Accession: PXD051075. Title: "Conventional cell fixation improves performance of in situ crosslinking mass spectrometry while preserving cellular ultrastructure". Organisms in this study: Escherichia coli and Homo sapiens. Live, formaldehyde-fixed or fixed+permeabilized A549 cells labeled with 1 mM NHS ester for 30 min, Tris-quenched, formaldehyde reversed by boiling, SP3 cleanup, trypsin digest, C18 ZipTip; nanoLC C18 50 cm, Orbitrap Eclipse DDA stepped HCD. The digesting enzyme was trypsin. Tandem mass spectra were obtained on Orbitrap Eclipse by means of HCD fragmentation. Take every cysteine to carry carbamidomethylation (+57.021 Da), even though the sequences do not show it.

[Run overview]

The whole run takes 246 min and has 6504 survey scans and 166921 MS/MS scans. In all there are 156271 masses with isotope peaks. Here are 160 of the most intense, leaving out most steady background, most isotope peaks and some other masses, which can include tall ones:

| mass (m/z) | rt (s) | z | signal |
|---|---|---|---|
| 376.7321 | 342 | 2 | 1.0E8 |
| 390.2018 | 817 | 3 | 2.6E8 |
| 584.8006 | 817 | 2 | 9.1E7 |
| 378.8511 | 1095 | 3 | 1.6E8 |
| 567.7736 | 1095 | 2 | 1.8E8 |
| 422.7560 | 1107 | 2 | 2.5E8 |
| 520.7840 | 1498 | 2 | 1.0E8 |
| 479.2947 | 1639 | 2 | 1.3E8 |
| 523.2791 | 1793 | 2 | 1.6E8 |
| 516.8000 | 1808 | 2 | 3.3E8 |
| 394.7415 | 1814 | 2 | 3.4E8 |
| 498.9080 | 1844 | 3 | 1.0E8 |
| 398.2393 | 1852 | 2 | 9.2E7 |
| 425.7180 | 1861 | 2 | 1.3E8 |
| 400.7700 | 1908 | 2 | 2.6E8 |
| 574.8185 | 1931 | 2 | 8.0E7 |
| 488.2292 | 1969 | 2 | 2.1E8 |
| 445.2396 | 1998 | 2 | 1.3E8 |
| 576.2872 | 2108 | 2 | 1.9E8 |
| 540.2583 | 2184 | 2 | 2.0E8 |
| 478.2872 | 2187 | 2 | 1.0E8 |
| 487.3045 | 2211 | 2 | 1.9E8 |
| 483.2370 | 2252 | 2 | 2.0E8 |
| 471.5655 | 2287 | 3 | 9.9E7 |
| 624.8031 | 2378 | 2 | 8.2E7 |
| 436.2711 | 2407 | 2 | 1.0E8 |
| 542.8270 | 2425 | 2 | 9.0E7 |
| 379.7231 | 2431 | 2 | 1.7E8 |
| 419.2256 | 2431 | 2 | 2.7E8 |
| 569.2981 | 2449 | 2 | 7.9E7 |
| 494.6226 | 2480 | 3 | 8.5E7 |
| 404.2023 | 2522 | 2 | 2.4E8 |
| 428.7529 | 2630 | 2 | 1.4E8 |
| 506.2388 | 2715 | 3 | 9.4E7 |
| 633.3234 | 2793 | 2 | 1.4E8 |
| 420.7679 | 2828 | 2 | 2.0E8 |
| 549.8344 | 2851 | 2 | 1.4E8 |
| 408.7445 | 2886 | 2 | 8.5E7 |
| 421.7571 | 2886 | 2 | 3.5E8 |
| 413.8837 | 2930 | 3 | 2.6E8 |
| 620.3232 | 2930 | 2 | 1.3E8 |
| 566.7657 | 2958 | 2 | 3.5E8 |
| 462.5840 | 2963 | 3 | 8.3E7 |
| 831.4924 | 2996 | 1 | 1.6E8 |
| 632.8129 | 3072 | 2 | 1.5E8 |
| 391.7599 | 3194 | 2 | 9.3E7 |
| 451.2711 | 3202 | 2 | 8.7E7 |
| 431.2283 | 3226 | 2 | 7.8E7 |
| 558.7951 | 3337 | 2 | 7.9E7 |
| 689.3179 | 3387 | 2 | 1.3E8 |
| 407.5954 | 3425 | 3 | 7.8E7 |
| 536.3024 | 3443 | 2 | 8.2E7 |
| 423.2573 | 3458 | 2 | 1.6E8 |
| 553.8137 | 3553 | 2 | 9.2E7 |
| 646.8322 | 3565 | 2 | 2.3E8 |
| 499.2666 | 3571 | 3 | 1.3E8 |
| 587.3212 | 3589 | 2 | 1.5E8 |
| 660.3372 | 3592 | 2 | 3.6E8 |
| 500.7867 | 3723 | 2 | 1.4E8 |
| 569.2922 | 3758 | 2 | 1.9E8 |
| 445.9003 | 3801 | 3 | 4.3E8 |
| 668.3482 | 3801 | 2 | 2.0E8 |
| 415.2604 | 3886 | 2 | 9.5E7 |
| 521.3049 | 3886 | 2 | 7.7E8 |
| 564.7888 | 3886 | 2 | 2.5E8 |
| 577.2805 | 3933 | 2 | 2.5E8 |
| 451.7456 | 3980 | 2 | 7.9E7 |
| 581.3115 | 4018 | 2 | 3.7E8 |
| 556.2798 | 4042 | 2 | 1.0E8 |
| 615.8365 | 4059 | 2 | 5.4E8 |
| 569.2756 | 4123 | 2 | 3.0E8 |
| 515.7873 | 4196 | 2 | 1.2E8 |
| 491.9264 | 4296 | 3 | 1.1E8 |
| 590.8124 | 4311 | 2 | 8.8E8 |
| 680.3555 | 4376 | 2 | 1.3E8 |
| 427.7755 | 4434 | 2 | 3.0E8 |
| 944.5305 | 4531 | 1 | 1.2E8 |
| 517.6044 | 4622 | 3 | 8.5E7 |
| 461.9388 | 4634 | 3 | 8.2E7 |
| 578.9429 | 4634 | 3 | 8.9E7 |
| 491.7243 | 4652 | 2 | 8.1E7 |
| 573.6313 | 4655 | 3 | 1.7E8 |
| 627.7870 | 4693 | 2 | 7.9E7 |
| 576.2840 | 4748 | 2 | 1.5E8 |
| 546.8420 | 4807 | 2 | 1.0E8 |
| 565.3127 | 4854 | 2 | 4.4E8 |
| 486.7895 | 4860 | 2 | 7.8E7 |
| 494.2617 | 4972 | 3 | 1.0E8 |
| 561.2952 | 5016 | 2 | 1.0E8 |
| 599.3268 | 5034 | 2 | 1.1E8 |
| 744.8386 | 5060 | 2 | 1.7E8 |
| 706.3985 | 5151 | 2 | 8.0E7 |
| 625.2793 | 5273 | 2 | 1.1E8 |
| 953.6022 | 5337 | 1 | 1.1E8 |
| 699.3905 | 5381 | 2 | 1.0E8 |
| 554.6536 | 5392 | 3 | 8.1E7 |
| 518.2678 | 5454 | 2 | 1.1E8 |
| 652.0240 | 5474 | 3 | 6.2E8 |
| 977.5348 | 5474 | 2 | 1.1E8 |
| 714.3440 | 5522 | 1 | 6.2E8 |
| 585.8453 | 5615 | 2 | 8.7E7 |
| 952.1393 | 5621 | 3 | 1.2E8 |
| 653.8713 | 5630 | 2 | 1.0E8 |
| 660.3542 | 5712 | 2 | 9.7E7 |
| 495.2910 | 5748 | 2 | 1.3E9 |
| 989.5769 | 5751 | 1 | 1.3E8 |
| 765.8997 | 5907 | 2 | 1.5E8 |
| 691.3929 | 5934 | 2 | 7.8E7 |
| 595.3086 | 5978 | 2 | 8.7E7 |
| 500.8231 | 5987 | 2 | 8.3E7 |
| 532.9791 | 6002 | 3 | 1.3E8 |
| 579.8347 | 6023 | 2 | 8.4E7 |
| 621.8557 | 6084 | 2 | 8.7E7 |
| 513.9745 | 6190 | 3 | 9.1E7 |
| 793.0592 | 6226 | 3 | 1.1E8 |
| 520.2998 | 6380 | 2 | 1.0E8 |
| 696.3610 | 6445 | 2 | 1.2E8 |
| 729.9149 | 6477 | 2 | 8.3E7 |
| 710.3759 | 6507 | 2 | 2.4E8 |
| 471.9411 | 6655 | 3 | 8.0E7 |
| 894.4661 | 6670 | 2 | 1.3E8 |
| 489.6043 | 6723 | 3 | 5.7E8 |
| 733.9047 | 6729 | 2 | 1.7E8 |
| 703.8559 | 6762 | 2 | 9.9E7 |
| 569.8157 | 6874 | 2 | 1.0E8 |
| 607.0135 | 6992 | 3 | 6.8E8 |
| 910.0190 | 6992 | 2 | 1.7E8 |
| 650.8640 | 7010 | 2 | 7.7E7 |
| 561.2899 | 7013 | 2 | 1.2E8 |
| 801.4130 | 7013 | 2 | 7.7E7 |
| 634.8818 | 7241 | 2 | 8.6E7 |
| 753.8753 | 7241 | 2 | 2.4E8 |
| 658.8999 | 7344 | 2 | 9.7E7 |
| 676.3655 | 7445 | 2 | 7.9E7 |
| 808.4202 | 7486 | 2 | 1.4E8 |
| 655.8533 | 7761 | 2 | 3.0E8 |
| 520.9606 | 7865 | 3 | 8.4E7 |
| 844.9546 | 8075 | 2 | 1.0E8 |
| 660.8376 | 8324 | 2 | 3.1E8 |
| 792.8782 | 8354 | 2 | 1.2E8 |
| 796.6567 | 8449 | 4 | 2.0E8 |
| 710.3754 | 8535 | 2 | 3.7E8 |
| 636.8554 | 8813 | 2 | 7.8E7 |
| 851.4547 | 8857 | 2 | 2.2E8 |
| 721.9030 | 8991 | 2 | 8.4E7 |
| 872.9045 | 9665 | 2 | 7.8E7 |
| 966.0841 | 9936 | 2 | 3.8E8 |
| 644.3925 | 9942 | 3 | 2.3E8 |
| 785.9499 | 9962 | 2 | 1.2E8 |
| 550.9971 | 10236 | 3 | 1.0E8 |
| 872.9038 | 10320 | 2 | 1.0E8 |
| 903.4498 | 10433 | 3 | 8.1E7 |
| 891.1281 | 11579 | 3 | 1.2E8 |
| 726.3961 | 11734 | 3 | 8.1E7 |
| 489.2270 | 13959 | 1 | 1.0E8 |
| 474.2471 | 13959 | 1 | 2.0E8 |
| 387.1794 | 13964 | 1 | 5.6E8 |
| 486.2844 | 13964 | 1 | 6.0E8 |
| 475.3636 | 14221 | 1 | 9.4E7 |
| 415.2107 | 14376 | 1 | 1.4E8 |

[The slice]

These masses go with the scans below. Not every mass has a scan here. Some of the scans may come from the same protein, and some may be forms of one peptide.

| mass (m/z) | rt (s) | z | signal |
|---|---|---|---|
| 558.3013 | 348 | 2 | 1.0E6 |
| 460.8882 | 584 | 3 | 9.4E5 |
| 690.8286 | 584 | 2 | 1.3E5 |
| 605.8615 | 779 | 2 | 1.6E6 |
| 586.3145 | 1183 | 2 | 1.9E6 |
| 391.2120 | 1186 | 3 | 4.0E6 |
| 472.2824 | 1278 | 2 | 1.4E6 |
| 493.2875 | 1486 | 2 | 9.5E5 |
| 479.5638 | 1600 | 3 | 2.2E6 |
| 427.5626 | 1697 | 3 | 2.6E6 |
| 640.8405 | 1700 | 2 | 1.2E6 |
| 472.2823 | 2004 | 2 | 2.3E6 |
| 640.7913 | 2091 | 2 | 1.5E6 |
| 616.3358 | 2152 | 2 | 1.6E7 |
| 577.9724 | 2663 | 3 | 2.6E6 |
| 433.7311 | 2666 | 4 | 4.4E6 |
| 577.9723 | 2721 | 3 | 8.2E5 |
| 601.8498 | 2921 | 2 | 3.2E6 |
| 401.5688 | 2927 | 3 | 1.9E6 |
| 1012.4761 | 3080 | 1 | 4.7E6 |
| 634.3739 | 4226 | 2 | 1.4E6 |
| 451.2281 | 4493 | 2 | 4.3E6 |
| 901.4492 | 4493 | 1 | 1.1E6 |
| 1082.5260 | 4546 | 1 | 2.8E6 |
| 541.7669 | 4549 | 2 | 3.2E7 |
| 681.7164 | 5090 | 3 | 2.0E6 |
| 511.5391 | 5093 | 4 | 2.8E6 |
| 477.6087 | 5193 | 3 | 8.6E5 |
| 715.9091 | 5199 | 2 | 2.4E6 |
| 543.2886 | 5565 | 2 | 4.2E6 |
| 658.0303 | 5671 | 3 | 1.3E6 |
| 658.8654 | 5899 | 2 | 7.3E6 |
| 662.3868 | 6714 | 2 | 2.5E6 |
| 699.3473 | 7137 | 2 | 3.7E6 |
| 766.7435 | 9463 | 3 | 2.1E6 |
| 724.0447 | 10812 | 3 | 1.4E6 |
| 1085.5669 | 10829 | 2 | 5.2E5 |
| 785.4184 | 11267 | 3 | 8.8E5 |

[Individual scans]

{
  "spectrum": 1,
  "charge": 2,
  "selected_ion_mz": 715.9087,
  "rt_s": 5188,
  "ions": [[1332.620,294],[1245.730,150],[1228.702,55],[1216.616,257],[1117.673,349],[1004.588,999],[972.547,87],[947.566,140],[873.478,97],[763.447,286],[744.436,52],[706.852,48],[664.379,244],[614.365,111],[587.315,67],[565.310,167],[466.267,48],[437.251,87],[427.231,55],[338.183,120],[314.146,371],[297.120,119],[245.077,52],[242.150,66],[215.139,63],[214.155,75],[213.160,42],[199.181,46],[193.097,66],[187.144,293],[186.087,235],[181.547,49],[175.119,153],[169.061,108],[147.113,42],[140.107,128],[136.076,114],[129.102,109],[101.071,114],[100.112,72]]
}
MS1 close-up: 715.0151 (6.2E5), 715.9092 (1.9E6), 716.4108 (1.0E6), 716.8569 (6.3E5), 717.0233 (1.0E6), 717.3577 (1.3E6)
Peak labels:
175.119,y(1)
338.183,y(2)
437.251,y(3)
565.310,y(4)
664.379,y(5)
763.447,y(6)
947.566,y(7)
1004.588,y(8)
1117.673,y(9)
1245.730,y(10)
186.087,b(2)
314.146,b(3)
427.231,b(4)
1228.702,y(10)-NH3
169.061,b(2)-NH3
297.120,b(3)-NH3
214.155,int. QI-CO
242.150,int. QI
101.071,imm Q
136.076,imm Y
Putative IDs:
1. GQQIGK[+56.0262]VVQVYR, probable, 90%

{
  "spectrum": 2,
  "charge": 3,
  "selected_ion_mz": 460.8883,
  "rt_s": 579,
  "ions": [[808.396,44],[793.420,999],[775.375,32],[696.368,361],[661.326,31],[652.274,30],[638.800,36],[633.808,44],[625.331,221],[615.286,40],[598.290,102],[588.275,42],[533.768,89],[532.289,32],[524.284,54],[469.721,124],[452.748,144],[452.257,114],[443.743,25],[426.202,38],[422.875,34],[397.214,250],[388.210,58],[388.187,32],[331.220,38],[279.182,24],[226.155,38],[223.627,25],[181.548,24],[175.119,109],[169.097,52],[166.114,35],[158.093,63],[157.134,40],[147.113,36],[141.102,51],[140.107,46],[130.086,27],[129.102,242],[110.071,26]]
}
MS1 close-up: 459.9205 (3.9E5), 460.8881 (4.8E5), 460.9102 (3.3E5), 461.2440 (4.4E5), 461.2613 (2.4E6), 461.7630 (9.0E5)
Peak labels:
175.119,y(1)
331.220,y(2)
166.114,y(2)(2+)
223.627,y(3)(2+)
775.375,y(6)
388.187,y(6)(2+)
469.721,y(7)(2+)
533.768,y(8)(2+)
598.290,y(9)(2+)
633.808,y(10)(2+)
422.875,y(10)(3+)
426.202,b(4)-NH3
588.275,b(5)-H2O
158.093,a(2)
Putative IDs:
1. NAEKYAEEDRR, secure, 99%
Likely co-fragmented peptide: KPATSYVR (2+, m/z 461.26): b(2) 226.155, y(4) 524.284, y(5) 625.331, y(6) 696.368, y(7) 793.420

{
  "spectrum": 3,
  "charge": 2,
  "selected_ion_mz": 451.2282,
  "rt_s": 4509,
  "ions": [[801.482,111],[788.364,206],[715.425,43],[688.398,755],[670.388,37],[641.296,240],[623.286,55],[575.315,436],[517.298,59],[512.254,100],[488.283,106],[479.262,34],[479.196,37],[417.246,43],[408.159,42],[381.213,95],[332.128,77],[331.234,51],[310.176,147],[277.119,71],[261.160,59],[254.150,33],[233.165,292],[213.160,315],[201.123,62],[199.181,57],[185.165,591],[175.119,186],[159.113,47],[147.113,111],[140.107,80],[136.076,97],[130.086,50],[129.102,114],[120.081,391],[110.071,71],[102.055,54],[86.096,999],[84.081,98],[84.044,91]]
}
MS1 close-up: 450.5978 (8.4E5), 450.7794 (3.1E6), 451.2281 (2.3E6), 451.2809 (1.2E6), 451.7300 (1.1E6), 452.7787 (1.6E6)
Peak labels:
147.113,y(1)
310.176,y(2)
381.213,y(3)
512.254,y(4)
641.296,y(5)
788.364,y(6)
261.160,b(2)
129.102,y(1)-H2O
130.086,y(1)-NH3
623.286,y(5)-H2O
233.165,a(2)
277.119,int. FE
332.128,int. EMA
408.159,int. FEM
479.196,int. FEMA
84.044,imm E-H2O
84.081,imm K-NH3
86.096,imm L/I
102.055,imm E
120.081,imm F
136.076,imm Y
Putative IDs:
1. LFEMAYK, secure, 99%
Likely co-fragmented peptide: VLLSALER (2+, m/z 450.78): y(1) 175.119, b(2) 213.160, y(3) 417.246, y(4) 488.283, y(5) 575.315, y(6) 688.398, y(7) 801.482

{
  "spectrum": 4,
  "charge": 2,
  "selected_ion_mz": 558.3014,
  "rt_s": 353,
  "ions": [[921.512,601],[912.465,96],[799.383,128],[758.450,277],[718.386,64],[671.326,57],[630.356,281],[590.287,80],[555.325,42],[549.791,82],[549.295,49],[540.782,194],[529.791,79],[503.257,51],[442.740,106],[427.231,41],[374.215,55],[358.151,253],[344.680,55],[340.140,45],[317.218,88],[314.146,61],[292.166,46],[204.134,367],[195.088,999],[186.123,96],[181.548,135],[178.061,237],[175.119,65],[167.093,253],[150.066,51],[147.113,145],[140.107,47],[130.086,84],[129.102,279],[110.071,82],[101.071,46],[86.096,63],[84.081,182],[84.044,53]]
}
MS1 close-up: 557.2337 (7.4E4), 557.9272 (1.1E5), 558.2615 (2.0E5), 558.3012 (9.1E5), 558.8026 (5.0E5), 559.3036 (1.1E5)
Peak labels:
147.113,y(1)
204.134,y(2)
317.218,y(3)
630.356,y(6)
758.450,y(7)
921.512,y(8)
529.791,y(9)(2+)
195.088,b(2)
358.151,b(3)
671.326,b(6)
799.383,b(7)
912.465,b(8)
129.102,y(1)-H2O
130.086,y(1)-NH3
186.123,y(2)-H2O
340.140,b(3)-H2O
167.093,a(2)
549.295,precursor-H2O(2+)
549.791,precursor-NH3(2+)
292.166,int. YK
314.146,int. GQQ
427.231,int. GQQI
84.044,imm Q-NH3
84.081,imm K-NH3
86.096,imm L/I
101.071,imm Q
110.071,imm H
Putative IDs:
1. GHYKGQQIGK, secure, 99%

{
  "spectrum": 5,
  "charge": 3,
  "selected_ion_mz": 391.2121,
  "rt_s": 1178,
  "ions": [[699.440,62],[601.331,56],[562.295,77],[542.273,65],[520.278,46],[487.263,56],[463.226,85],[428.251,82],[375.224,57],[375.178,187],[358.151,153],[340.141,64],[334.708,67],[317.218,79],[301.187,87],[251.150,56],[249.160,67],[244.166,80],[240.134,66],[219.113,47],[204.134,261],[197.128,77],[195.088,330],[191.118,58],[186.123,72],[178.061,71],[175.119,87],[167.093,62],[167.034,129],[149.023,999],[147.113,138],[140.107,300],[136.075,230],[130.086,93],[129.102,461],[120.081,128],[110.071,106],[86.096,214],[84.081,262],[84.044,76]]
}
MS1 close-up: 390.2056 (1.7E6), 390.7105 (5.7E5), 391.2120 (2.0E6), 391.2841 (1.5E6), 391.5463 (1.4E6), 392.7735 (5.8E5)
Against scan 4, the neutral mass is about 56.03 Da heavier. Recurring here: scan 4's b(2), b(3), y(1), y(2) and y(3).
Peak labels:
147.113,y(1)
204.134,y(2)
317.218,y(3)
195.088,b(2)
358.151,b(3)
542.273,b(4)
129.102,y(1)-H2O
130.086,y(1)-NH3
186.123,y(2)-H2O
428.251,y(4)-NH3
340.141,b(3)-H2O
167.093,a(2)
84.044,imm Q-NH3
84.081,imm K-NH3
86.096,imm L/I
110.071,imm H
136.075,imm Y
Putative IDs:
1. GHYK[+56.0262]GQQIGK, probable, 90%

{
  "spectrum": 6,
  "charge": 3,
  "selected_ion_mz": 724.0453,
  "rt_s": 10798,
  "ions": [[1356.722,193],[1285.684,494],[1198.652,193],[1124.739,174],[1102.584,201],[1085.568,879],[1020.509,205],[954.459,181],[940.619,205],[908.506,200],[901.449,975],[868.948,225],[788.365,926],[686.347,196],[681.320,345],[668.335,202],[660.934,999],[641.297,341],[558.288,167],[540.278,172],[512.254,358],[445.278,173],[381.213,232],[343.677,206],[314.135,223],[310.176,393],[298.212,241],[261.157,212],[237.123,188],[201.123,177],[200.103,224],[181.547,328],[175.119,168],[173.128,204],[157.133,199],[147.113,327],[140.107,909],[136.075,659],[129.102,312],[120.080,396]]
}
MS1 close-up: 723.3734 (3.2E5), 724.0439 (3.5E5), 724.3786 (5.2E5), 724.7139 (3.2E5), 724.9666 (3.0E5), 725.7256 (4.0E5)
Relative to scan 3, this peptide measures about 1268.67 Da heavier. Recurring here: scan 3's y(1), y(2), y(3), y(4), y(5) and y(6).
Peak labels:
147.113,y(1)
310.176,y(2)
381.213,y(3)
512.254,y(4)
641.297,y(5)
788.365,y(6)
901.449,y(7)
1198.652,y(9)
1285.684,y(10)
1356.722,y(11)
200.103,b(2)
558.288,b(6)
686.347,b(7)
1085.568,b(11)
129.102,y(1)-H2O
540.278,b(6)-H2O
668.335,b(7)-H2O
954.459,b(10)-H2O
173.128,int. SL-CO
201.123,int. SL
298.212,int. LK[+56.0262]
445.278,int. K[+56.0262]LF
120.080,imm F
136.075,imm Y
Putative IDs:
1. QAASSLQQASLK[+56.0262]LFEMAYK, probable, 90%

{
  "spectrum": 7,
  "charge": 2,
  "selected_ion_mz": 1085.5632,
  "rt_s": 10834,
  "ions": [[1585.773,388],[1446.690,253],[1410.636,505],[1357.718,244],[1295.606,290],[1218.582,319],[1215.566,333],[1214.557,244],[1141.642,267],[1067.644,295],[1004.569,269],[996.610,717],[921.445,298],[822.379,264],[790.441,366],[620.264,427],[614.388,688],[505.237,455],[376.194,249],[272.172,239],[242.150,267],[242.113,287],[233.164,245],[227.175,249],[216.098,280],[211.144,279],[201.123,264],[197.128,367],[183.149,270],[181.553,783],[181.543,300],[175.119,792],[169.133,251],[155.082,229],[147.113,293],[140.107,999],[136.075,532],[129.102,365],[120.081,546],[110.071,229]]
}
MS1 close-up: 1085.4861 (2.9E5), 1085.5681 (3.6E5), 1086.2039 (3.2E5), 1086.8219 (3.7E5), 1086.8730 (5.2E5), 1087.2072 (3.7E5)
Peak labels:
175.119,y(1)
155.082,b(2)
110.071,imm H
120.081,imm F
136.075,imm Y
Putative IDs:
1. GPGKGPRPFHCRQIGSVYR as its M+1 isotope, outside chance, 25%
2. QAASSLQQASLKLFEMAYK[+56.0262], outside chance, 5%

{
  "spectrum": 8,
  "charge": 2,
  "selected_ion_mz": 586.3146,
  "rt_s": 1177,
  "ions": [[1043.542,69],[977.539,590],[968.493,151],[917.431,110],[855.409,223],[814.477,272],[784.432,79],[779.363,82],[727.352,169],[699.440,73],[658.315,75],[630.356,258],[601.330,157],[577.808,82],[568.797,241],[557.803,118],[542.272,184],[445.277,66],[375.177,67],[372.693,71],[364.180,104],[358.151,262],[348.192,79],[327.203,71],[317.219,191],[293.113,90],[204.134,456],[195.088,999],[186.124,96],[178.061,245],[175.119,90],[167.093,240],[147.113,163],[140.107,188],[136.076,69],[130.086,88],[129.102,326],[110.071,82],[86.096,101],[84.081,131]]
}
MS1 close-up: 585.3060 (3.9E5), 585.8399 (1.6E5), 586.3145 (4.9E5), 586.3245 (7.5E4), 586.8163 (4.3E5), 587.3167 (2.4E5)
The same neutral mass as scan 5, at another charge and at about the same time. Shared peaks include that scan's b(2), b(3), b(4), y(1), y(2) and y(3).
Peak labels:
147.113,y(1)
204.134,y(2)
317.219,y(3)
445.277,y(4)
630.356,y(6)
814.477,y(7)
977.539,y(8)
557.803,y(9)(2+)
195.088,b(2)
358.151,b(3)
542.272,b(4)
727.352,b(6)
364.180,b(6)(2+)
855.409,b(7)
968.493,b(8)
129.102,y(1)-H2O
130.086,y(1)-NH3
186.124,y(2)-H2O
167.093,a(2)
348.192,int. YK[+56.0262]
84.081,imm K-NH3
86.096,imm L/I
110.071,imm H
136.076,imm Y
Putative IDs:
1. GHYK[+56.0262]GQQIGK, probable, 90%

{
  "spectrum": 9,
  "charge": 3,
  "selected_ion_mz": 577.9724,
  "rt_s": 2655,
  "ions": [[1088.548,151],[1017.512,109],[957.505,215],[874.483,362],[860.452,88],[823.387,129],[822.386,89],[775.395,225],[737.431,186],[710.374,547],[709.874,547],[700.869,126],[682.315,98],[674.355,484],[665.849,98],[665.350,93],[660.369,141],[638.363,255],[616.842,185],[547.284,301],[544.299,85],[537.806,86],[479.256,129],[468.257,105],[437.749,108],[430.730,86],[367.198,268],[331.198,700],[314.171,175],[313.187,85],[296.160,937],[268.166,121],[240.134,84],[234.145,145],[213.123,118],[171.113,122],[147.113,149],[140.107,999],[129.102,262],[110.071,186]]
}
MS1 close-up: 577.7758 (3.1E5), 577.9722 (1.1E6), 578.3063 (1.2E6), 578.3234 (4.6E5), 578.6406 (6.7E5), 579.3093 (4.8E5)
Peak labels:
147.113,y(1)
234.145,y(2)
331.198,y(3)
468.257,y(4)
638.363,y(6)
737.431,y(7)
874.483,y(8)
437.749,y(8)(2+)
537.806,y(10)(2+)
616.842,y(12)(2+)
674.355,y(13)(2+)
709.874,y(14)(2+)
314.171,b(2)
129.102,y(1)-H2O
313.187,y(3)-H2O
665.350,y(13)-H2O(2+)
700.869,y(14)-H2O(2+)
296.160,b(2)-H2O
367.198,b(3)-H2O
171.113,int. GI
110.071,imm H
665.849,y(13)-H2O(2+) M+1
710.374,y(14)(2+) M+1
Putative IDs:
1. EK[+56.0262]AN[+0.9840]GTTVHVGIHPSK, probable, 90%

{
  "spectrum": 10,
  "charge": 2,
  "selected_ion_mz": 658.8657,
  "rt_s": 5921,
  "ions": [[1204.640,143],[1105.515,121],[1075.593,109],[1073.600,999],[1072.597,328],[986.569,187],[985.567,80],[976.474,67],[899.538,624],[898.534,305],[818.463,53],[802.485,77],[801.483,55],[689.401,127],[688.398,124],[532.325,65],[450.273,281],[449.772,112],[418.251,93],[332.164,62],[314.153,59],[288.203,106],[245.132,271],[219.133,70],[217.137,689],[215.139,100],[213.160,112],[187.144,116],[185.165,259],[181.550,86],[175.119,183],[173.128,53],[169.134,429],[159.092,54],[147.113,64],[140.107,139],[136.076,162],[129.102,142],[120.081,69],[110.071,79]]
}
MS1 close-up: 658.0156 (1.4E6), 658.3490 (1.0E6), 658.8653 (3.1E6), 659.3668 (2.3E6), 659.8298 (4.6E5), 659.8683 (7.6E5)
Peak labels:
175.119,y(1)
288.203,y(2)
688.398,y(5)
801.483,y(6)
898.534,y(7)
449.772,y(7)(2+)
985.567,y(8)
1072.597,y(9)
245.132,b(2)
332.164,b(3)
314.153,b(3)-H2O
217.137,a(2)
Putative IDs:
1. IMSSPLSK[+56.0262]ELR, probable, 90%

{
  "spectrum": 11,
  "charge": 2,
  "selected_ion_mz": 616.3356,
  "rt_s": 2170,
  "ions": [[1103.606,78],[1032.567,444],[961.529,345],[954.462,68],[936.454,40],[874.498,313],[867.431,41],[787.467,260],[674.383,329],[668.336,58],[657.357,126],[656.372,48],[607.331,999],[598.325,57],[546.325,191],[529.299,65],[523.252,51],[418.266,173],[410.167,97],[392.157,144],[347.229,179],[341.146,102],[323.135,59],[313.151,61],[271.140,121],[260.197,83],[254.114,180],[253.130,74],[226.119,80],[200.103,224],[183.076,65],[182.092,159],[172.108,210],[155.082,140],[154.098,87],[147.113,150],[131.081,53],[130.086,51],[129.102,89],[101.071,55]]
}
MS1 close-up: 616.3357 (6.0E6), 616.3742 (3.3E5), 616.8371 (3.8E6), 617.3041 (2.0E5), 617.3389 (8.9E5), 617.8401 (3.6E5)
Against scan 6, the neutral mass is about 938.46 Da lighter. The peaks in common include scan 6's b(2) and y(1). Shifted by that mass: that scan's y(9) to 260.197 (y(2) here), y(10) to 347.229 (y(3) here), y(11) to 418.266 (y(4) here).
Peak labels:
147.113,y(1)
260.197,y(2)
347.229,y(3)
418.266,y(4)
546.325,y(5)
674.383,y(6)
787.467,y(7)
874.498,y(8)
961.529,y(9)
1032.567,y(10)
1103.606,y(11)
200.103,b(2)
271.140,b(3)
129.102,y(1)-H2O
130.086,y(1)-NH3
529.299,y(5)-NH3
656.372,y(6)-H2O
657.357,y(6)-NH3
182.092,b(2)-H2O
183.076,b(2)-NH3
253.130,b(3)-H2O
254.114,b(3)-NH3
341.146,b(4)-NH3
668.336,b(7)-H2O
867.431,b(9)-H2O
954.462,b(10)-H2O
101.071,a(1)
172.108,a(2)
607.331,precursor-H2O(2+)
Putative IDs:
1. QAASSLQQASLK, secure, 99%

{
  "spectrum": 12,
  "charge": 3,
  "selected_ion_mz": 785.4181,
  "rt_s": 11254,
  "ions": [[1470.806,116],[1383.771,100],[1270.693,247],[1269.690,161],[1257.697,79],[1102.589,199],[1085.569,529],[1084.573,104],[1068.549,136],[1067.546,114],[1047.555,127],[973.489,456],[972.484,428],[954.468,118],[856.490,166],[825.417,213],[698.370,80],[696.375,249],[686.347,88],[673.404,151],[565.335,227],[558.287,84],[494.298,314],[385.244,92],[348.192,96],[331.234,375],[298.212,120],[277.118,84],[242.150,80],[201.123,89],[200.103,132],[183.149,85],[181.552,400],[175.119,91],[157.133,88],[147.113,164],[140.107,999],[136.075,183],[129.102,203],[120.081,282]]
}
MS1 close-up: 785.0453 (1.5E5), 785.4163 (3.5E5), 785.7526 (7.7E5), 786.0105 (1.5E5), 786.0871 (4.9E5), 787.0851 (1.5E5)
Relative to scan 6, the neutral mass is about 184.12 Da heavier. The peaks in common include that scan's b(2), b(6), b(7) and y(1). Shifted by that mass: that scan's b(11) to 1269.690 (b(12) here), y(2) to 494.298 (y(3) here), y(3) to 565.335 (y(4) here), y(4) to 696.375 (y(5) here), y(5) to 825.417 (y(6) here).
Peak labels:
147.113,y(1)
331.234,y(2)
494.298,y(3)
565.335,y(4)
696.375,y(5)
825.417,y(6)
200.103,b(2)
558.287,b(6)
686.347,b(7)
1269.690,b(12)
129.102,y(1)-H2O
954.468,b(10)-H2O
1067.546,b(11)-H2O
201.123,int. SL
242.150,int. LQ
277.118,int. FE
298.212,int. LK[+56.0262]
348.192,int. YK[+56.0262]
385.244,int. SLK[+56.0262]
120.081,imm F
136.075,imm Y
1068.549,b(11)-H2O M+1
1270.693,b(12) M+1
Putative IDs:
1. QAASSLQQASLK[+56.0262]LFEMAYK[+56.0262]K, probable, 90%

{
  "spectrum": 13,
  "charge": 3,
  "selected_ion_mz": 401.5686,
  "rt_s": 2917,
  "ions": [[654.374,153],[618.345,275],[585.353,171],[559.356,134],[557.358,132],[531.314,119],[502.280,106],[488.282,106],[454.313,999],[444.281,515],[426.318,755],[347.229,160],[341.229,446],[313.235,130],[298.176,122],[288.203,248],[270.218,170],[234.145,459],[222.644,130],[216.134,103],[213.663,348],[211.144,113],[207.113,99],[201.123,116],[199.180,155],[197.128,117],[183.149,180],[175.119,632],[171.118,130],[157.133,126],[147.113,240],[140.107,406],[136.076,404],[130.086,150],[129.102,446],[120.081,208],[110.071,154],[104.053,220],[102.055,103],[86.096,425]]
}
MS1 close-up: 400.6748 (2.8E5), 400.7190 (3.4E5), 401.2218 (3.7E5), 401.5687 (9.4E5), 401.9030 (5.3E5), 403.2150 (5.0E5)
Peak labels:
147.113,y(1)
234.145,y(2)
347.229,y(3)
444.281,y(4)
222.644,y(4)(2+)
531.314,y(5)
618.345,y(6)
341.229,b(2)
171.118,b(2)(2+)
454.313,b(3)
585.353,b(4)
129.102,y(1)-H2O
130.086,y(1)-NH3
216.134,y(2)-H2O
654.374,b(5)-H2O
313.235,a(2)
426.318,a(3)
557.358,a(4)
183.149,int. PL-CO
201.123,int. LS
211.144,int. PL
298.176,int. SPL
86.096,imm L/I
104.053,imm M
Putative IDs:
1. RK[+56.0262]IMSSPLSK, probable, 90%

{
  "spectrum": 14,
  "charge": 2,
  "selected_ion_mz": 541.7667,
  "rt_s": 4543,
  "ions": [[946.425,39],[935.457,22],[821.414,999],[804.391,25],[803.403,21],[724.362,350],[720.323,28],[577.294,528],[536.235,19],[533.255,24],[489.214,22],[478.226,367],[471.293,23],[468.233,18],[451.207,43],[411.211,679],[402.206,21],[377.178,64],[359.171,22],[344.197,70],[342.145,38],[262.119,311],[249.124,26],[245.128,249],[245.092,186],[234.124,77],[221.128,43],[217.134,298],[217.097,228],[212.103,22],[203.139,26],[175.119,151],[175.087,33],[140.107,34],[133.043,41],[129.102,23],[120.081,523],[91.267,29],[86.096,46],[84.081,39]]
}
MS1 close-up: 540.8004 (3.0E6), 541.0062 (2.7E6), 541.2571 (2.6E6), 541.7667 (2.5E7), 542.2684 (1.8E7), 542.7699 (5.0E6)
Peak labels:
175.119,y(1)
377.178,y(3)
478.226,y(4)
577.294,y(5)
724.362,y(6)
821.414,y(7)
411.211,y(7)(2+)
935.457,y(8)
468.233,y(8)(2+)
262.119,b(2)
359.171,b(3)
803.403,y(7)-H2O
804.391,y(7)-NH3
402.206,y(7)-H2O(2+)
245.092,b(2)-NH3
342.145,b(3)-NH3
489.214,b(4)-NH3
234.124,a(2)
533.255,precursor-NH3(2+)
212.103,int. NP
217.134,int. PF-CO
245.128,int. PF
344.197,int. PFV
120.081,imm F
Putative IDs:
1. FNPFVTSDR, secure, 99%

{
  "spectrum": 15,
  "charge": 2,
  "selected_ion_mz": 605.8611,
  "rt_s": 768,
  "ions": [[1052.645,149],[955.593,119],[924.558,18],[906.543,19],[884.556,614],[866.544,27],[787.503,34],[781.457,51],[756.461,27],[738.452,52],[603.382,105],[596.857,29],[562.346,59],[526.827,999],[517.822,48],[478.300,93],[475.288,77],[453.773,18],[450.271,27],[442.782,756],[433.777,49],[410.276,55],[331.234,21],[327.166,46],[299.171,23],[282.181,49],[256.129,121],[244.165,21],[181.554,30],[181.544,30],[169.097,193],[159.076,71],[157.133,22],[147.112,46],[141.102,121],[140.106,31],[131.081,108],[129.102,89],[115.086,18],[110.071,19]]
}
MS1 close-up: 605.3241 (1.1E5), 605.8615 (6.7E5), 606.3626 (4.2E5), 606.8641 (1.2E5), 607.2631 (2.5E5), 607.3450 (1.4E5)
Peak labels:
147.112,y(1)
955.593,y(9)
478.300,y(9)(2+)
1052.645,y(10)
526.827,y(10)(2+)
159.076,b(2)
256.129,b(3)
129.102,y(1)-H2O
517.822,y(10)-H2O(2+)
131.081,a(2)
596.857,precursor-H2O(2+)
282.181,int. PAL
Putative IDs:
1. ASPQPALTVKAK, outside chance, 30%

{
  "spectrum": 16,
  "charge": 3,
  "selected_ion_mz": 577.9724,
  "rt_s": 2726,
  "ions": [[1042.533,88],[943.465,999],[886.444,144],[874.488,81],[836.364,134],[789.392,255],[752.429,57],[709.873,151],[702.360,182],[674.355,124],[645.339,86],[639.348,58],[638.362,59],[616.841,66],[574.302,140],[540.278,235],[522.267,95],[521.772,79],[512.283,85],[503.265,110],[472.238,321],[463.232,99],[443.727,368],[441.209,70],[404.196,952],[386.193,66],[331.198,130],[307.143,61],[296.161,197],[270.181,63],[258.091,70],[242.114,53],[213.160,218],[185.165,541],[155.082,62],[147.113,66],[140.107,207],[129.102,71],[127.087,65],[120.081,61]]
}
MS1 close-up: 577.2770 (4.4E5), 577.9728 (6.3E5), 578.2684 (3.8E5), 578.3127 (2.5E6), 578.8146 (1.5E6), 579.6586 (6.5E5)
Peak labels:
147.113,y(1)
331.198,y(3)
638.362,y(6)
874.488,y(8)
616.841,y(12)(2+)
674.355,y(13)(2+)
709.873,y(14)(2+)
129.102,y(1)-H2O
296.161,b(2)-H2O
Putative IDs:
1. EK[+56.0262]AN[+0.9840]GTTVHVGIHPSK, uncertain, 40%

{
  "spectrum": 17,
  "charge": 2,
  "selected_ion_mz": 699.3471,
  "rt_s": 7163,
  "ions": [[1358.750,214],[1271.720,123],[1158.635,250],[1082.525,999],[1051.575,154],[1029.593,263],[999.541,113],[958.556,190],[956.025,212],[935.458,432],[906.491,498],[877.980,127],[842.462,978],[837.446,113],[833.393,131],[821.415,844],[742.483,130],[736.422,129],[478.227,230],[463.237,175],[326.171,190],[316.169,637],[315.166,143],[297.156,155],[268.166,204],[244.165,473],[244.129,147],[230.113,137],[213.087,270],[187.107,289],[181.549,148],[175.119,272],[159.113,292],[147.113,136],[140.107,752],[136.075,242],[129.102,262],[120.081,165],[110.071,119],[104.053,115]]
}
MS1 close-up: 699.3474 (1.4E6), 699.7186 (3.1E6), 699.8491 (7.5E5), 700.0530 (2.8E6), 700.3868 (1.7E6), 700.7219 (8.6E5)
Compared with scan 14, this peptide measures about 315.16 Da heavier. Shared peaks include scan 14's y(1), y(4) and y(8).
Peak labels:
175.119,y(1)
478.227,y(4)
935.458,y(8)
1082.525,y(9)
316.169,b(2)
463.237,b(3)
104.053,imm M
120.081,imm F
Putative IDs:
1. MK[+56.0262]FNPFVTSDR, probable, 90%

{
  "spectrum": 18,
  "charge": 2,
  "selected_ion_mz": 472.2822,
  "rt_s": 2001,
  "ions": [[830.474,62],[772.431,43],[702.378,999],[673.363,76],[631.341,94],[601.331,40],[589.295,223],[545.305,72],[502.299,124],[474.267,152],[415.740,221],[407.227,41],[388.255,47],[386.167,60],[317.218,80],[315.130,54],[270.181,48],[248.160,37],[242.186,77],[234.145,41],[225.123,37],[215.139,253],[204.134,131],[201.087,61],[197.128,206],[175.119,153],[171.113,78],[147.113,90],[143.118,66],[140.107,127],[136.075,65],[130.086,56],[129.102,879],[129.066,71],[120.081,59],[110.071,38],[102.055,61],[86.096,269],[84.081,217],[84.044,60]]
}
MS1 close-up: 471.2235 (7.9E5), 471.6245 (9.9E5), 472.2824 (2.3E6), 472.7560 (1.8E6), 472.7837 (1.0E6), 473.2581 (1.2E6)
Peak labels:
175.119,y(1)
474.267,y(3)
589.295,y(4)
702.378,y(5)
830.474,y(6)
415.740,y(6)(2+)
242.186,b(2)
407.227,y(6)-NH3(2+)
84.081,imm K-NH3
86.096,imm L/I
Putative IDs:
1. LKLDK[+56.0262]DR, probable, 90%

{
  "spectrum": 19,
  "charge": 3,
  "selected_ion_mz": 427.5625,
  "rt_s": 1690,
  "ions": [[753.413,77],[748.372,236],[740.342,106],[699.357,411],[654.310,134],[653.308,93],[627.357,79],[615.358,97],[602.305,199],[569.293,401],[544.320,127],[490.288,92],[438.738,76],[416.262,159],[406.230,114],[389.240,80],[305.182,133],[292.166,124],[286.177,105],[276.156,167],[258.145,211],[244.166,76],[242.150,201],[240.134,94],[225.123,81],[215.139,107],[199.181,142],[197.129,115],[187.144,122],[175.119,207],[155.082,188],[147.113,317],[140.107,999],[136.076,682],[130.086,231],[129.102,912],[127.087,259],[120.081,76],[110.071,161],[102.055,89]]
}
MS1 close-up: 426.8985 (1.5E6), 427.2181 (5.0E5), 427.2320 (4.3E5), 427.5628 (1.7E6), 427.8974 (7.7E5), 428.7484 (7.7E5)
Peak labels:
147.113,y(1)
276.156,y(2)
389.240,y(3)
490.288,y(4)
748.372,y(6)
438.738,y(7)(2+)
242.150,b(2)
129.102,y(1)-H2O
130.086,y(1)-NH3
258.145,y(2)-H2O
602.305,y(5)-NH3
225.123,b(2)-NH3
102.055,imm E
136.076,imm Y
Putative IDs:
1. GK[+56.0262]YKEETIEK, probable, 90%

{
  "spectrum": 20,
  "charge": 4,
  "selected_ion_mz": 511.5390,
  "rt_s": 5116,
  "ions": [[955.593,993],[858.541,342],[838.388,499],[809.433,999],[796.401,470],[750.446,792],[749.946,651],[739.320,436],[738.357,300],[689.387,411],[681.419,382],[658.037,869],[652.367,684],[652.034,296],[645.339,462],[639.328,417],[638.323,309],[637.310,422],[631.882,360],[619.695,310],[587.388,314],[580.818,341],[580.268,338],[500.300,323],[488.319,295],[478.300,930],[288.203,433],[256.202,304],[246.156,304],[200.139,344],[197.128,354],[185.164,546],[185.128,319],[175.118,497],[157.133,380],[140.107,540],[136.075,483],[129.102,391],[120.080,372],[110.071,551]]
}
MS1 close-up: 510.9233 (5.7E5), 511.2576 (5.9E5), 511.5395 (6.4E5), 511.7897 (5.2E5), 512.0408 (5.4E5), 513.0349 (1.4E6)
Peak labels:
175.118,y(1)
488.319,y(4)
587.388,y(5)
858.541,y(7)
955.593,y(8)
478.300,y(8)(2+)
631.882,y(11)(2+)
681.419,y(12)(2+)
749.946,y(13)(2+)
500.300,y(13)(3+)
619.695,y(17)(3+)
658.037,y(18)(3+)
110.071,imm H
750.446,y(13)(2+) M+1
Putative IDs:
1. AN[+0.9840]GTTVHVGIHPSK[+56.0262]VVITR, probable, 90%

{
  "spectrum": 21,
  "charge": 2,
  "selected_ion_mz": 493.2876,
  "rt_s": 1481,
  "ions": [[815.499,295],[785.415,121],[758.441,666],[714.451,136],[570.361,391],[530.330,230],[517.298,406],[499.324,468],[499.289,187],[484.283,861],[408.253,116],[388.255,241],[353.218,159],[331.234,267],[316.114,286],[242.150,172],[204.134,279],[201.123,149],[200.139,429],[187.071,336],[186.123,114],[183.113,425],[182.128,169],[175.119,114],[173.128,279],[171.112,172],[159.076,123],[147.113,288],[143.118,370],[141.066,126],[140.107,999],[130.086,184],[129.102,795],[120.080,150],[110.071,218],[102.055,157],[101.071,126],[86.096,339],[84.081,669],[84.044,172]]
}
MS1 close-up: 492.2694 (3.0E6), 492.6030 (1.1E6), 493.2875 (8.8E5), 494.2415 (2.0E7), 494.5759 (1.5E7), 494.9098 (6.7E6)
Peak labels:
147.113,y(1)
204.134,y(2)
388.255,y(3)
517.298,y(4)
758.441,y(6)
129.102,y(1)-H2O
130.086,y(1)-NH3
186.123,y(2)-H2O
499.289,y(4)-H2O
101.071,a(1)
200.139,a(2)
484.283,precursor-H2O(2+)
84.044,imm E-H2O
84.081,imm K-NH3
102.055,imm E
Putative IDs:
1. QVGK[+56.0262]EK[+56.0262]GK, probable, 90%

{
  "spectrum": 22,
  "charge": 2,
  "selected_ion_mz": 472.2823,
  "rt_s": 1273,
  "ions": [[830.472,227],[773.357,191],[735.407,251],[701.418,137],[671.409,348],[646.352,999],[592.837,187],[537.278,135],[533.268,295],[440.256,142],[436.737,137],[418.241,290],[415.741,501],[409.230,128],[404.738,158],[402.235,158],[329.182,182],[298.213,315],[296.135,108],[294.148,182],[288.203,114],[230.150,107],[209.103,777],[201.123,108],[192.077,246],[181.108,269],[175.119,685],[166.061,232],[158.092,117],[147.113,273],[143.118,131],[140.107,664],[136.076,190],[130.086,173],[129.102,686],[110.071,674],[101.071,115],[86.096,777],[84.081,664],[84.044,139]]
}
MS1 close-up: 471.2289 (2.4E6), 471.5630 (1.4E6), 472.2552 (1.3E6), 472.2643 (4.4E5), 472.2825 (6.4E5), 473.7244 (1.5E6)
Same precursor as scan 18, but 12 min earlier. A modification may sit on another residue here, which would move the fragments between the two sites. Shared peaks include that scan's y(1), y(6) and y(6)(2+).
Peak labels:
175.119,y(1)
418.241,y(3)
533.268,y(4)
646.352,y(5)
830.472,y(6)
415.741,y(6)(2+)
298.213,b(2)
158.092,y(1)-NH3
84.081,imm K-NH3
86.096,imm L/I
Putative IDs:
1. LK[+56.0262]LDKDR, probable, 90%

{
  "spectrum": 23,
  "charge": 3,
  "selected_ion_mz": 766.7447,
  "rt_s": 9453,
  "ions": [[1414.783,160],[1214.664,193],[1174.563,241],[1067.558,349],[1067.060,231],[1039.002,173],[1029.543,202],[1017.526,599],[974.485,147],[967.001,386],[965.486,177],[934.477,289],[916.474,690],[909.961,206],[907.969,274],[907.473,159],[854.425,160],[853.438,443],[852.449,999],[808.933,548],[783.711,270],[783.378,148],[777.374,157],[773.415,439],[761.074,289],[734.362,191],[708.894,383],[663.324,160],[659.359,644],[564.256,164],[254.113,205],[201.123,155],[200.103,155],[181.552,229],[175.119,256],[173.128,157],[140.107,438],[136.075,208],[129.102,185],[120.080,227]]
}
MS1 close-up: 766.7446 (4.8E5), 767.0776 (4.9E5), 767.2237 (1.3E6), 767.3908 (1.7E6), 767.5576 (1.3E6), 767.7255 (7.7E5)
Peak labels:
916.474,y(7)
1029.543,y(8)
200.103,b(2)
129.102,y(1)-H2O
254.113,b(3)-NH3
1067.558,b(11)-H2O
761.074,precursor-NH3(3+)
120.080,imm F
136.075,imm Y
Putative IDs:
1. QAASSLQQASLK[+56.0262]LFEMAYKK, outside chance, 35%

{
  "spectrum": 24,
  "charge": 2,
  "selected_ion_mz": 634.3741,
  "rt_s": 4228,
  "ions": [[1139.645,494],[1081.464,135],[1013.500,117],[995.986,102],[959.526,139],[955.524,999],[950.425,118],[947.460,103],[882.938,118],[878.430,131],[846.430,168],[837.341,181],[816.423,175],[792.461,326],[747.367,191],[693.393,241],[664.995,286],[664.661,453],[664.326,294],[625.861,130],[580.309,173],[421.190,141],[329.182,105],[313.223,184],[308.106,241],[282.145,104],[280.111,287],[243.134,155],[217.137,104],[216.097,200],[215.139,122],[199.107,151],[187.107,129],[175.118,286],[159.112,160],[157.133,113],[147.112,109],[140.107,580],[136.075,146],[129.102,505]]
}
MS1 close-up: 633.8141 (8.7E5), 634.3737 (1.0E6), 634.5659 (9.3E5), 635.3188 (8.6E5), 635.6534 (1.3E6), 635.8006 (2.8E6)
Peak labels:
175.118,y(1)
580.309,y(4)
693.393,y(5)
792.461,y(6)
955.524,y(7)
1139.645,y(8)
313.223,b(2)
282.145,y(4)-NH3(2+)
625.861,precursor-NH3(2+)
136.075,imm Y
Putative IDs:
1. KK[+56.0262]YVIYIER, probable, 90%

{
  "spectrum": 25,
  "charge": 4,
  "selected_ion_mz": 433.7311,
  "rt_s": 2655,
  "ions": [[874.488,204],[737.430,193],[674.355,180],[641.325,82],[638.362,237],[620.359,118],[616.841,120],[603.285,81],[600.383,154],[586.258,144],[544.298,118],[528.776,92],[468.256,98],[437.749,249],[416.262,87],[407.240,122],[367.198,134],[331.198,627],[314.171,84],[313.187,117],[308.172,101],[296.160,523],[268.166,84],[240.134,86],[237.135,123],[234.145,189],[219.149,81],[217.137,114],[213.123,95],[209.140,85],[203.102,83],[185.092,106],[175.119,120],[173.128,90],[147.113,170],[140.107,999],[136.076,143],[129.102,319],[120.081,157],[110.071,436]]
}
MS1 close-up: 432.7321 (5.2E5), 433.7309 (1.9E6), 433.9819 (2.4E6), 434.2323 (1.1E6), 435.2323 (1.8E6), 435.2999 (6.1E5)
The same neutral mass as scan 9, at another charge and at about the same time. The peaks in common include scan 9's y(3), y(4), y(6), y(7), y(8), y(8)(2+), y(12)(2+) and y(13)(2+).
Peak labels:
147.113,y(1)
234.145,y(2)
331.198,y(3)
468.256,y(4)
638.362,y(6)
737.430,y(7)
874.488,y(8)
437.749,y(8)(2+)
616.841,y(12)(2+)
674.355,y(13)(2+)
314.171,b(2)
129.102,y(1)-H2O
313.187,y(3)-H2O
296.160,b(2)-H2O
367.198,b(3)-H2O
185.092,int. PS
203.102,int. TT
209.140,int. VH-CO
237.135,int. VH
308.172,int. GIH
407.240,int. HVGI
110.071,imm H
Putative IDs:
1. EK[+56.0262]AN[+0.9840]GTTVHVGIHPSK, probable, 90%

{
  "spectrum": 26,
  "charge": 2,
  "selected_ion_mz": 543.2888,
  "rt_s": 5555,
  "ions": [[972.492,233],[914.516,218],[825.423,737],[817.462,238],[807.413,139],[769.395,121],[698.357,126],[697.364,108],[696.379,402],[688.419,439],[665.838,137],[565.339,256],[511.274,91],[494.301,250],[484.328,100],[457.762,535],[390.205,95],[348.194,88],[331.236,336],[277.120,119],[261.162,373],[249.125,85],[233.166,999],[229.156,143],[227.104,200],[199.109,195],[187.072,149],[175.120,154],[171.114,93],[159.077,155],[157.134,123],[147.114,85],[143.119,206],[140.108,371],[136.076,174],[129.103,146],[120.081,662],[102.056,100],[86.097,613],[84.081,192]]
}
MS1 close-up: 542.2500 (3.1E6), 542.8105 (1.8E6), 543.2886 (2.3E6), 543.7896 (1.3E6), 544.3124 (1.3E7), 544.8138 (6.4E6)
Against scan 12, this peptide measures about 1268.67 Da lighter. Shared peaks include that scan's y(1), y(2), y(3), y(4), y(5) and y(6).
Peak labels:
147.114,y(1)
331.236,y(2)
494.301,y(3)
565.339,y(4)
696.379,y(5)
825.423,y(6)
972.492,y(7)
261.162,b(2)
390.205,b(3)
129.103,y(1)-H2O
807.413,y(6)-H2O
233.166,a(2)
249.125,int. FE-CO
277.120,int. FE
348.194,int. YK[+56.0262]
84.081,imm K-NH3
86.097,imm L/I
102.056,imm E
120.081,imm F
136.076,imm Y
Putative IDs:
1. LFEMAYK[+56.0262]K, probable, 90%

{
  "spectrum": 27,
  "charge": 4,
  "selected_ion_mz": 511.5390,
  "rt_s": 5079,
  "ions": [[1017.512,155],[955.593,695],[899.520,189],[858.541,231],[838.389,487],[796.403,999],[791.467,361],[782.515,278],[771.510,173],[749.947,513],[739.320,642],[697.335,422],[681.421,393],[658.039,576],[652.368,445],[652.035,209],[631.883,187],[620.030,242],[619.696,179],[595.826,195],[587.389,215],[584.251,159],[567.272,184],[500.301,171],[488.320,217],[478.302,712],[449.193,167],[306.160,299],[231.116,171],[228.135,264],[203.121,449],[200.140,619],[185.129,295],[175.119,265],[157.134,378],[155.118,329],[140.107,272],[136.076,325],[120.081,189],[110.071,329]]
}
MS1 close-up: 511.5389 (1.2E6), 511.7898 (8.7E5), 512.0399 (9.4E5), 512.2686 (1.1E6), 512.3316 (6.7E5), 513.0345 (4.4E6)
The same precursor as scan 20. Shared peaks include that scan's y(8), y(8)(2+), y(11)(2+), y(12)(2+), y(13)(2+), y(13)(3+), y(17)(3+) and y(18)(3+).
Peak labels:
175.119,y(1)
488.320,y(4)
587.389,y(5)
771.510,y(6)
858.541,y(7)
955.593,y(8)
478.302,y(8)(2+)
631.883,y(11)(2+)
681.421,y(12)(2+)
749.947,y(13)(2+)
500.301,y(13)(3+)
619.696,y(17)(3+)
658.039,y(18)(3+)
110.071,imm H
620.030,y(17)(3+) M+1
Putative IDs:
1. AN[+0.9840]GTTVHVGIHPSK[+56.0262]VVITR, probable, 90%

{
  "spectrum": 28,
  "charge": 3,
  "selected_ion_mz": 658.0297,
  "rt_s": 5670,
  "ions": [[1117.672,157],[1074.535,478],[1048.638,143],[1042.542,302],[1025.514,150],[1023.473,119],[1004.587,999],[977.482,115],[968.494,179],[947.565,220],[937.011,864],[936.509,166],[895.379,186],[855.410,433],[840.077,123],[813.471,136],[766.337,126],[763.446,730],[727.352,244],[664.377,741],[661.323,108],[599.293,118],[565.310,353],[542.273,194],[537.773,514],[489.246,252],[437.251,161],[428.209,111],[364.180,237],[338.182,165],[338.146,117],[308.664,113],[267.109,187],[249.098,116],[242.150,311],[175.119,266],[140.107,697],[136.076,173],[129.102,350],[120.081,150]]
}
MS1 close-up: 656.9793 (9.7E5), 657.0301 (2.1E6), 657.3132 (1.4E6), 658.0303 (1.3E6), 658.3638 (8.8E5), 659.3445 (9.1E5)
Compared with scan 1, the neutral mass is about 541.26 Da heavier. Recurring here: scan 1's y(2), y(3), y(4), y(5), y(6), y(7), y(8) and y(9). Shifted by that mass: that scan's b(2) to 727.352 (b(6) here), b(3) to 855.410 (b(7) here), b(4) to 968.494 (b(8) here).
Peak labels:
175.119,y(1)
338.182,y(2)
437.251,y(3)
565.310,y(4)
664.377,y(5)
763.446,y(6)
947.565,y(7)
1004.587,y(8)
1117.672,y(9)
542.273,b(4)
599.293,b(5)
727.352,b(6)
364.180,b(6)(2+)
855.410,b(7)
428.209,b(7)(2+)
968.494,b(8)
1025.514,b(9)
242.150,int. K[+56.0262]G
136.076,imm Y
Putative IDs:
1. GHYK[+56.0262]GQQIGK[+56.0262]VVQVYR, probable, 90%

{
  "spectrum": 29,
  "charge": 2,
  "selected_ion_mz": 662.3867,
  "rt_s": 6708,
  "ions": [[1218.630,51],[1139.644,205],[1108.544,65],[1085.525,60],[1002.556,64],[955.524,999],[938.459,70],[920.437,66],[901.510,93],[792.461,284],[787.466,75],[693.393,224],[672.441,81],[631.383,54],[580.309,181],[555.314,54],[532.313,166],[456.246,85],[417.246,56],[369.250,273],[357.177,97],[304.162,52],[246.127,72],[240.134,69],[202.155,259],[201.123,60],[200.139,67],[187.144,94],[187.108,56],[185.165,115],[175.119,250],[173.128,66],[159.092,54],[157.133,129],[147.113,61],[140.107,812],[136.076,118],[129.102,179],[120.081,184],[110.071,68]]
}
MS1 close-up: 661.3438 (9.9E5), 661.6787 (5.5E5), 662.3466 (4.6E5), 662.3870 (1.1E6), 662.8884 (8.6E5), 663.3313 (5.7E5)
Against scan 24, this peptide measures about 56.03 Da heavier. The peaks in common include that scan's y(1), y(4), y(5), y(6), y(7) and y(8). Moved by the same mass: scan 24's b(2) to 369.250.
Peak labels:
175.119,y(1)
304.162,y(2)
417.246,y(3)
580.309,y(4)
693.393,y(5)
792.461,y(6)
955.524,y(7)
1139.644,y(8)
369.250,b(2)
532.313,b(3)
631.383,b(4)
157.133,a(1)
136.076,imm Y
Putative IDs:
1. K[+56.0262]K[+56.0262]YVIYIER, probable, 85%
2. [+56.0262]-KK[+56.0262]YVIYIER, outside chance, 5%
Positional isomers that this scan does not fully resolve.

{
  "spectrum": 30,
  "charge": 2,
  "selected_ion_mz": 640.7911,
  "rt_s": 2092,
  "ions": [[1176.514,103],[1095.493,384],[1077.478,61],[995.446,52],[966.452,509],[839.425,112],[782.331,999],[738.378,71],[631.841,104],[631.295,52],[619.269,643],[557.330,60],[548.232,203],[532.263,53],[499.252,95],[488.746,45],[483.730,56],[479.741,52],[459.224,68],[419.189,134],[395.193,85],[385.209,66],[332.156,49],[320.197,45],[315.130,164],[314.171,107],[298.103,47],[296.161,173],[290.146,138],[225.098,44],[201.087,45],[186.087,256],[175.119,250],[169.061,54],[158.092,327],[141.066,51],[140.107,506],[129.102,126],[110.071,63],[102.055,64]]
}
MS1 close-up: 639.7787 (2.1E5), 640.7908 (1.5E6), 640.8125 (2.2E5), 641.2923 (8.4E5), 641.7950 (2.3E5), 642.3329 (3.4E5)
Peak labels:
175.119,y(1)
290.146,y(2)
419.189,y(3)
548.232,y(4)
619.269,y(5)
782.331,y(6)
966.452,y(7)
483.730,y(7)(2+)
1095.493,y(8)
186.087,b(2)
315.130,b(3)
499.252,b(4)
1077.478,y(8)-H2O
169.061,b(2)-NH3
298.103,b(3)-NH3
158.092,a(2)
201.087,int. AE
296.161,int. EK[+56.0262]-H2O
314.171,int. EK[+56.0262]
385.209,int. AEK[+56.0262]
102.055,imm E
Putative IDs:
1. NAEK[+56.0262]YAEEDR, probable, 90%

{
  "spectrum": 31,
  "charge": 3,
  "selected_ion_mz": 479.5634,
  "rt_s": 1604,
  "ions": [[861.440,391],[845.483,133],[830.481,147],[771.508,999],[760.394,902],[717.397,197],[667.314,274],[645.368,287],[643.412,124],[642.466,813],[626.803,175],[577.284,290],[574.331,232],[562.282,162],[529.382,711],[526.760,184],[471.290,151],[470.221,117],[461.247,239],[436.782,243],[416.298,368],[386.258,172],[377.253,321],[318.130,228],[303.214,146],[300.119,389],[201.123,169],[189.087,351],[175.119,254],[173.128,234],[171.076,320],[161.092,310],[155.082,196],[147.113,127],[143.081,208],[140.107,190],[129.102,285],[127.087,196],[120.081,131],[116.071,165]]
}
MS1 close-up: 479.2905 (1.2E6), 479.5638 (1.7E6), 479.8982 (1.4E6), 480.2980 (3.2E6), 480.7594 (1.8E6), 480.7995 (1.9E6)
Peak labels: none
Putative IDs: none found

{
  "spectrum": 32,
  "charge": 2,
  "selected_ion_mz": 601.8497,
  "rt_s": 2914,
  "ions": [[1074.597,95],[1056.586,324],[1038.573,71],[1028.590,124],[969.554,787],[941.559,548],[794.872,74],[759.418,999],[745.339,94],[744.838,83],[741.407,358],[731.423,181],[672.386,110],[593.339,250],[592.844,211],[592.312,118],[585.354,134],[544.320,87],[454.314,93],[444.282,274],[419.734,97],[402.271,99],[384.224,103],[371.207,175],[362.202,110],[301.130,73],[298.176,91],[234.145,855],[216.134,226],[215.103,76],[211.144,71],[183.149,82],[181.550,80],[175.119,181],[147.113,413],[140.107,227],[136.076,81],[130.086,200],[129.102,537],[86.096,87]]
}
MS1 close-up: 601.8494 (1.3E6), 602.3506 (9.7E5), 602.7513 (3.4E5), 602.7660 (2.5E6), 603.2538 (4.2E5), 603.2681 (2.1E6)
Same neutral mass as scan 13, at another charge and at about the same time. Recurring here: scan 13's b(3), b(4), y(1), y(2) and y(4).
Peak labels:
147.113,y(1)
234.145,y(2)
444.282,y(4)
454.314,b(3)
585.354,b(4)
672.386,b(5)
759.418,b(6)
969.554,b(8)
1056.586,b(9)
129.102,y(1)-H2O
130.086,y(1)-NH3
216.134,y(2)-H2O
741.407,b(6)-H2O
371.207,b(6)-H2O(2+)
419.734,b(7)-H2O(2+)
1038.573,b(9)-H2O
731.423,a(6)
941.559,a(8)
1028.590,a(9)
592.844,precursor-H2O(2+)
593.339,precursor-NH3(2+)
183.149,int. PL-CO
211.144,int. PL
298.176,int. SPL
86.096,imm L/I
Putative IDs:
1. RK[+56.0262]IMSSPLSK, probable, 90%

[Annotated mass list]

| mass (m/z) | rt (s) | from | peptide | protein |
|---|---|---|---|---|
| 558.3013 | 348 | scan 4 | GHYKGQQIGK | RPL26 (or a close relative) |
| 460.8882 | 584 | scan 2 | NAEKYAEEDRR | HSPA9 |
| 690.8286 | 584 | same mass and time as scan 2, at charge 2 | NAEKYAEEDRR | HSPA9 |
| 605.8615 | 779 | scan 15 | ASPQPALTVKAK (only a guess) | C19orf47, if the peptide is right |
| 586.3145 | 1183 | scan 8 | GHYK[+56.0262]GQQIGK | RPL26 (or a close relative) |
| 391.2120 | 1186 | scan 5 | GHYK[+56.0262]GQQIGK | RPL26 (or a close relative) |
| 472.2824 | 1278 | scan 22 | LK[+56.0262]LDKDR | RPL26 (or a close relative) |
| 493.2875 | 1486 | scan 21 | QVGK[+56.0262]EK[+56.0262]GK | RPL26 (or a close relative) |
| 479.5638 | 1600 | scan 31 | unknown | - |
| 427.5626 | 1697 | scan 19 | GK[+56.0262]YKEETIEK | RPL26 |
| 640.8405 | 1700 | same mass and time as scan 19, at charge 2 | GK[+56.0262]YKEETIEK | RPL26 |
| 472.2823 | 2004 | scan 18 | LKLDK[+56.0262]DR | RPL26 (or a close relative) |
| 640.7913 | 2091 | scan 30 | NAEK[+56.0262]YAEEDR | HSPA9 |
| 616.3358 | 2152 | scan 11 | QAASSLQQASLK | HSPA9 |
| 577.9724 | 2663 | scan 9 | EK[+56.0262]AN[+0.9840]GTTVHVGIHPSK | RPL26 (or a close relative) |
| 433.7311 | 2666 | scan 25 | EK[+56.0262]AN[+0.9840]GTTVHVGIHPSK | RPL26 (or a close relative) |
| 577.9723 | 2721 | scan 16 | EK[+56.0262]AN[+0.9840]GTTVHVGIHPSK (only a guess) | RPL26 (or a close relative), if the peptide is right |
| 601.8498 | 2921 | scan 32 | RK[+56.0262]IMSSPLSK | RPL26 (or a close relative) |
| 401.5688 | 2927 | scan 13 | RK[+56.0262]IMSSPLSK | RPL26 (or a close relative) |
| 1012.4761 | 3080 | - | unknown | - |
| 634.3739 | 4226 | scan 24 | KK[+56.0262]YVIYIER | RPL26 (or a close relative) |
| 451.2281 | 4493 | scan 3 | LFEMAYK | HSPA9 |
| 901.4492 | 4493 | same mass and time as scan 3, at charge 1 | LFEMAYK | HSPA9 |
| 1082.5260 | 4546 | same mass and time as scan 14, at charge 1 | FNPFVTSDR | RPL26 (or a close relative) |
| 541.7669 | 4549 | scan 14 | FNPFVTSDR | RPL26 (or a close relative) |
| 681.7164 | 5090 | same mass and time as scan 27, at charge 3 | AN[+0.9840]GTTVHVGIHPSK[+56.0262]VVITR | RPL26 (or a close relative) |
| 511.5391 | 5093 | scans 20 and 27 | AN[+0.9840]GTTVHVGIHPSK[+56.0262]VVITR | RPL26 (or a close relative) |
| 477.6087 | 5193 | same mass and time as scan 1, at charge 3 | GQQIGK[+56.0262]VVQVYR | RPL26 (or a close relative) |
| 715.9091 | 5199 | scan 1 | GQQIGK[+56.0262]VVQVYR | RPL26 (or a close relative) |
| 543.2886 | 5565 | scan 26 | LFEMAYK[+56.0262]K | HSPA9 |
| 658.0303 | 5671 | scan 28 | GHYK[+56.0262]GQQIGK[+56.0262]VVQVYR | RPL26 (or a close relative) |
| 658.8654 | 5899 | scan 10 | IMSSPLSK[+56.0262]ELR | RPL26 (or a close relative) |
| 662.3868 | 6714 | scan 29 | K[+56.0262]K[+56.0262]YVIYIER (site uncertain) | RPL26 (or a close relative) |
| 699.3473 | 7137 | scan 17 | MK[+56.0262]FNPFVTSDR | RPL26 (or a close relative) |
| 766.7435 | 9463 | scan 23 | QAASSLQQASLK[+56.0262]LFEMAYKK (only a guess) | HSPA9, if the peptide is right |
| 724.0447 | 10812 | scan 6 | QAASSLQQASLK[+56.0262]LFEMAYK | HSPA9 |
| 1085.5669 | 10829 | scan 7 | GPGKGPRPFHCRQIGSVYR as its M+1 isotope (only a guess) | - |
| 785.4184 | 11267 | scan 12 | QAASSLQQASLK[+56.0262]LFEMAYK[+56.0262]K | HSPA9 |

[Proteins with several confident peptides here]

- Scans 1, 4, 5, 8, 9, 10, 13, 14, 17, 18, 19, 20, 21, 22, 24, 25, 27, 28, 29 and 32: 13 peptides of Large ribosomal subunit protein uL24 (RPL26, P61254). These scans cover residues 1-11, 27-39, 60-84, 88-115 and 127-142 of its 145 residues. 12 of the peptides could also come from a close relative. Scan 16 may belong here too.
- Scans 2, 3, 6, 11, 12, 26 and 30: 7 peptides of Stress-70 protein, mitochondrial (HSPA9, P38646). These scans cover residues 564-574 and 635-654 of its 679 residues. Scan 23 may belong here too.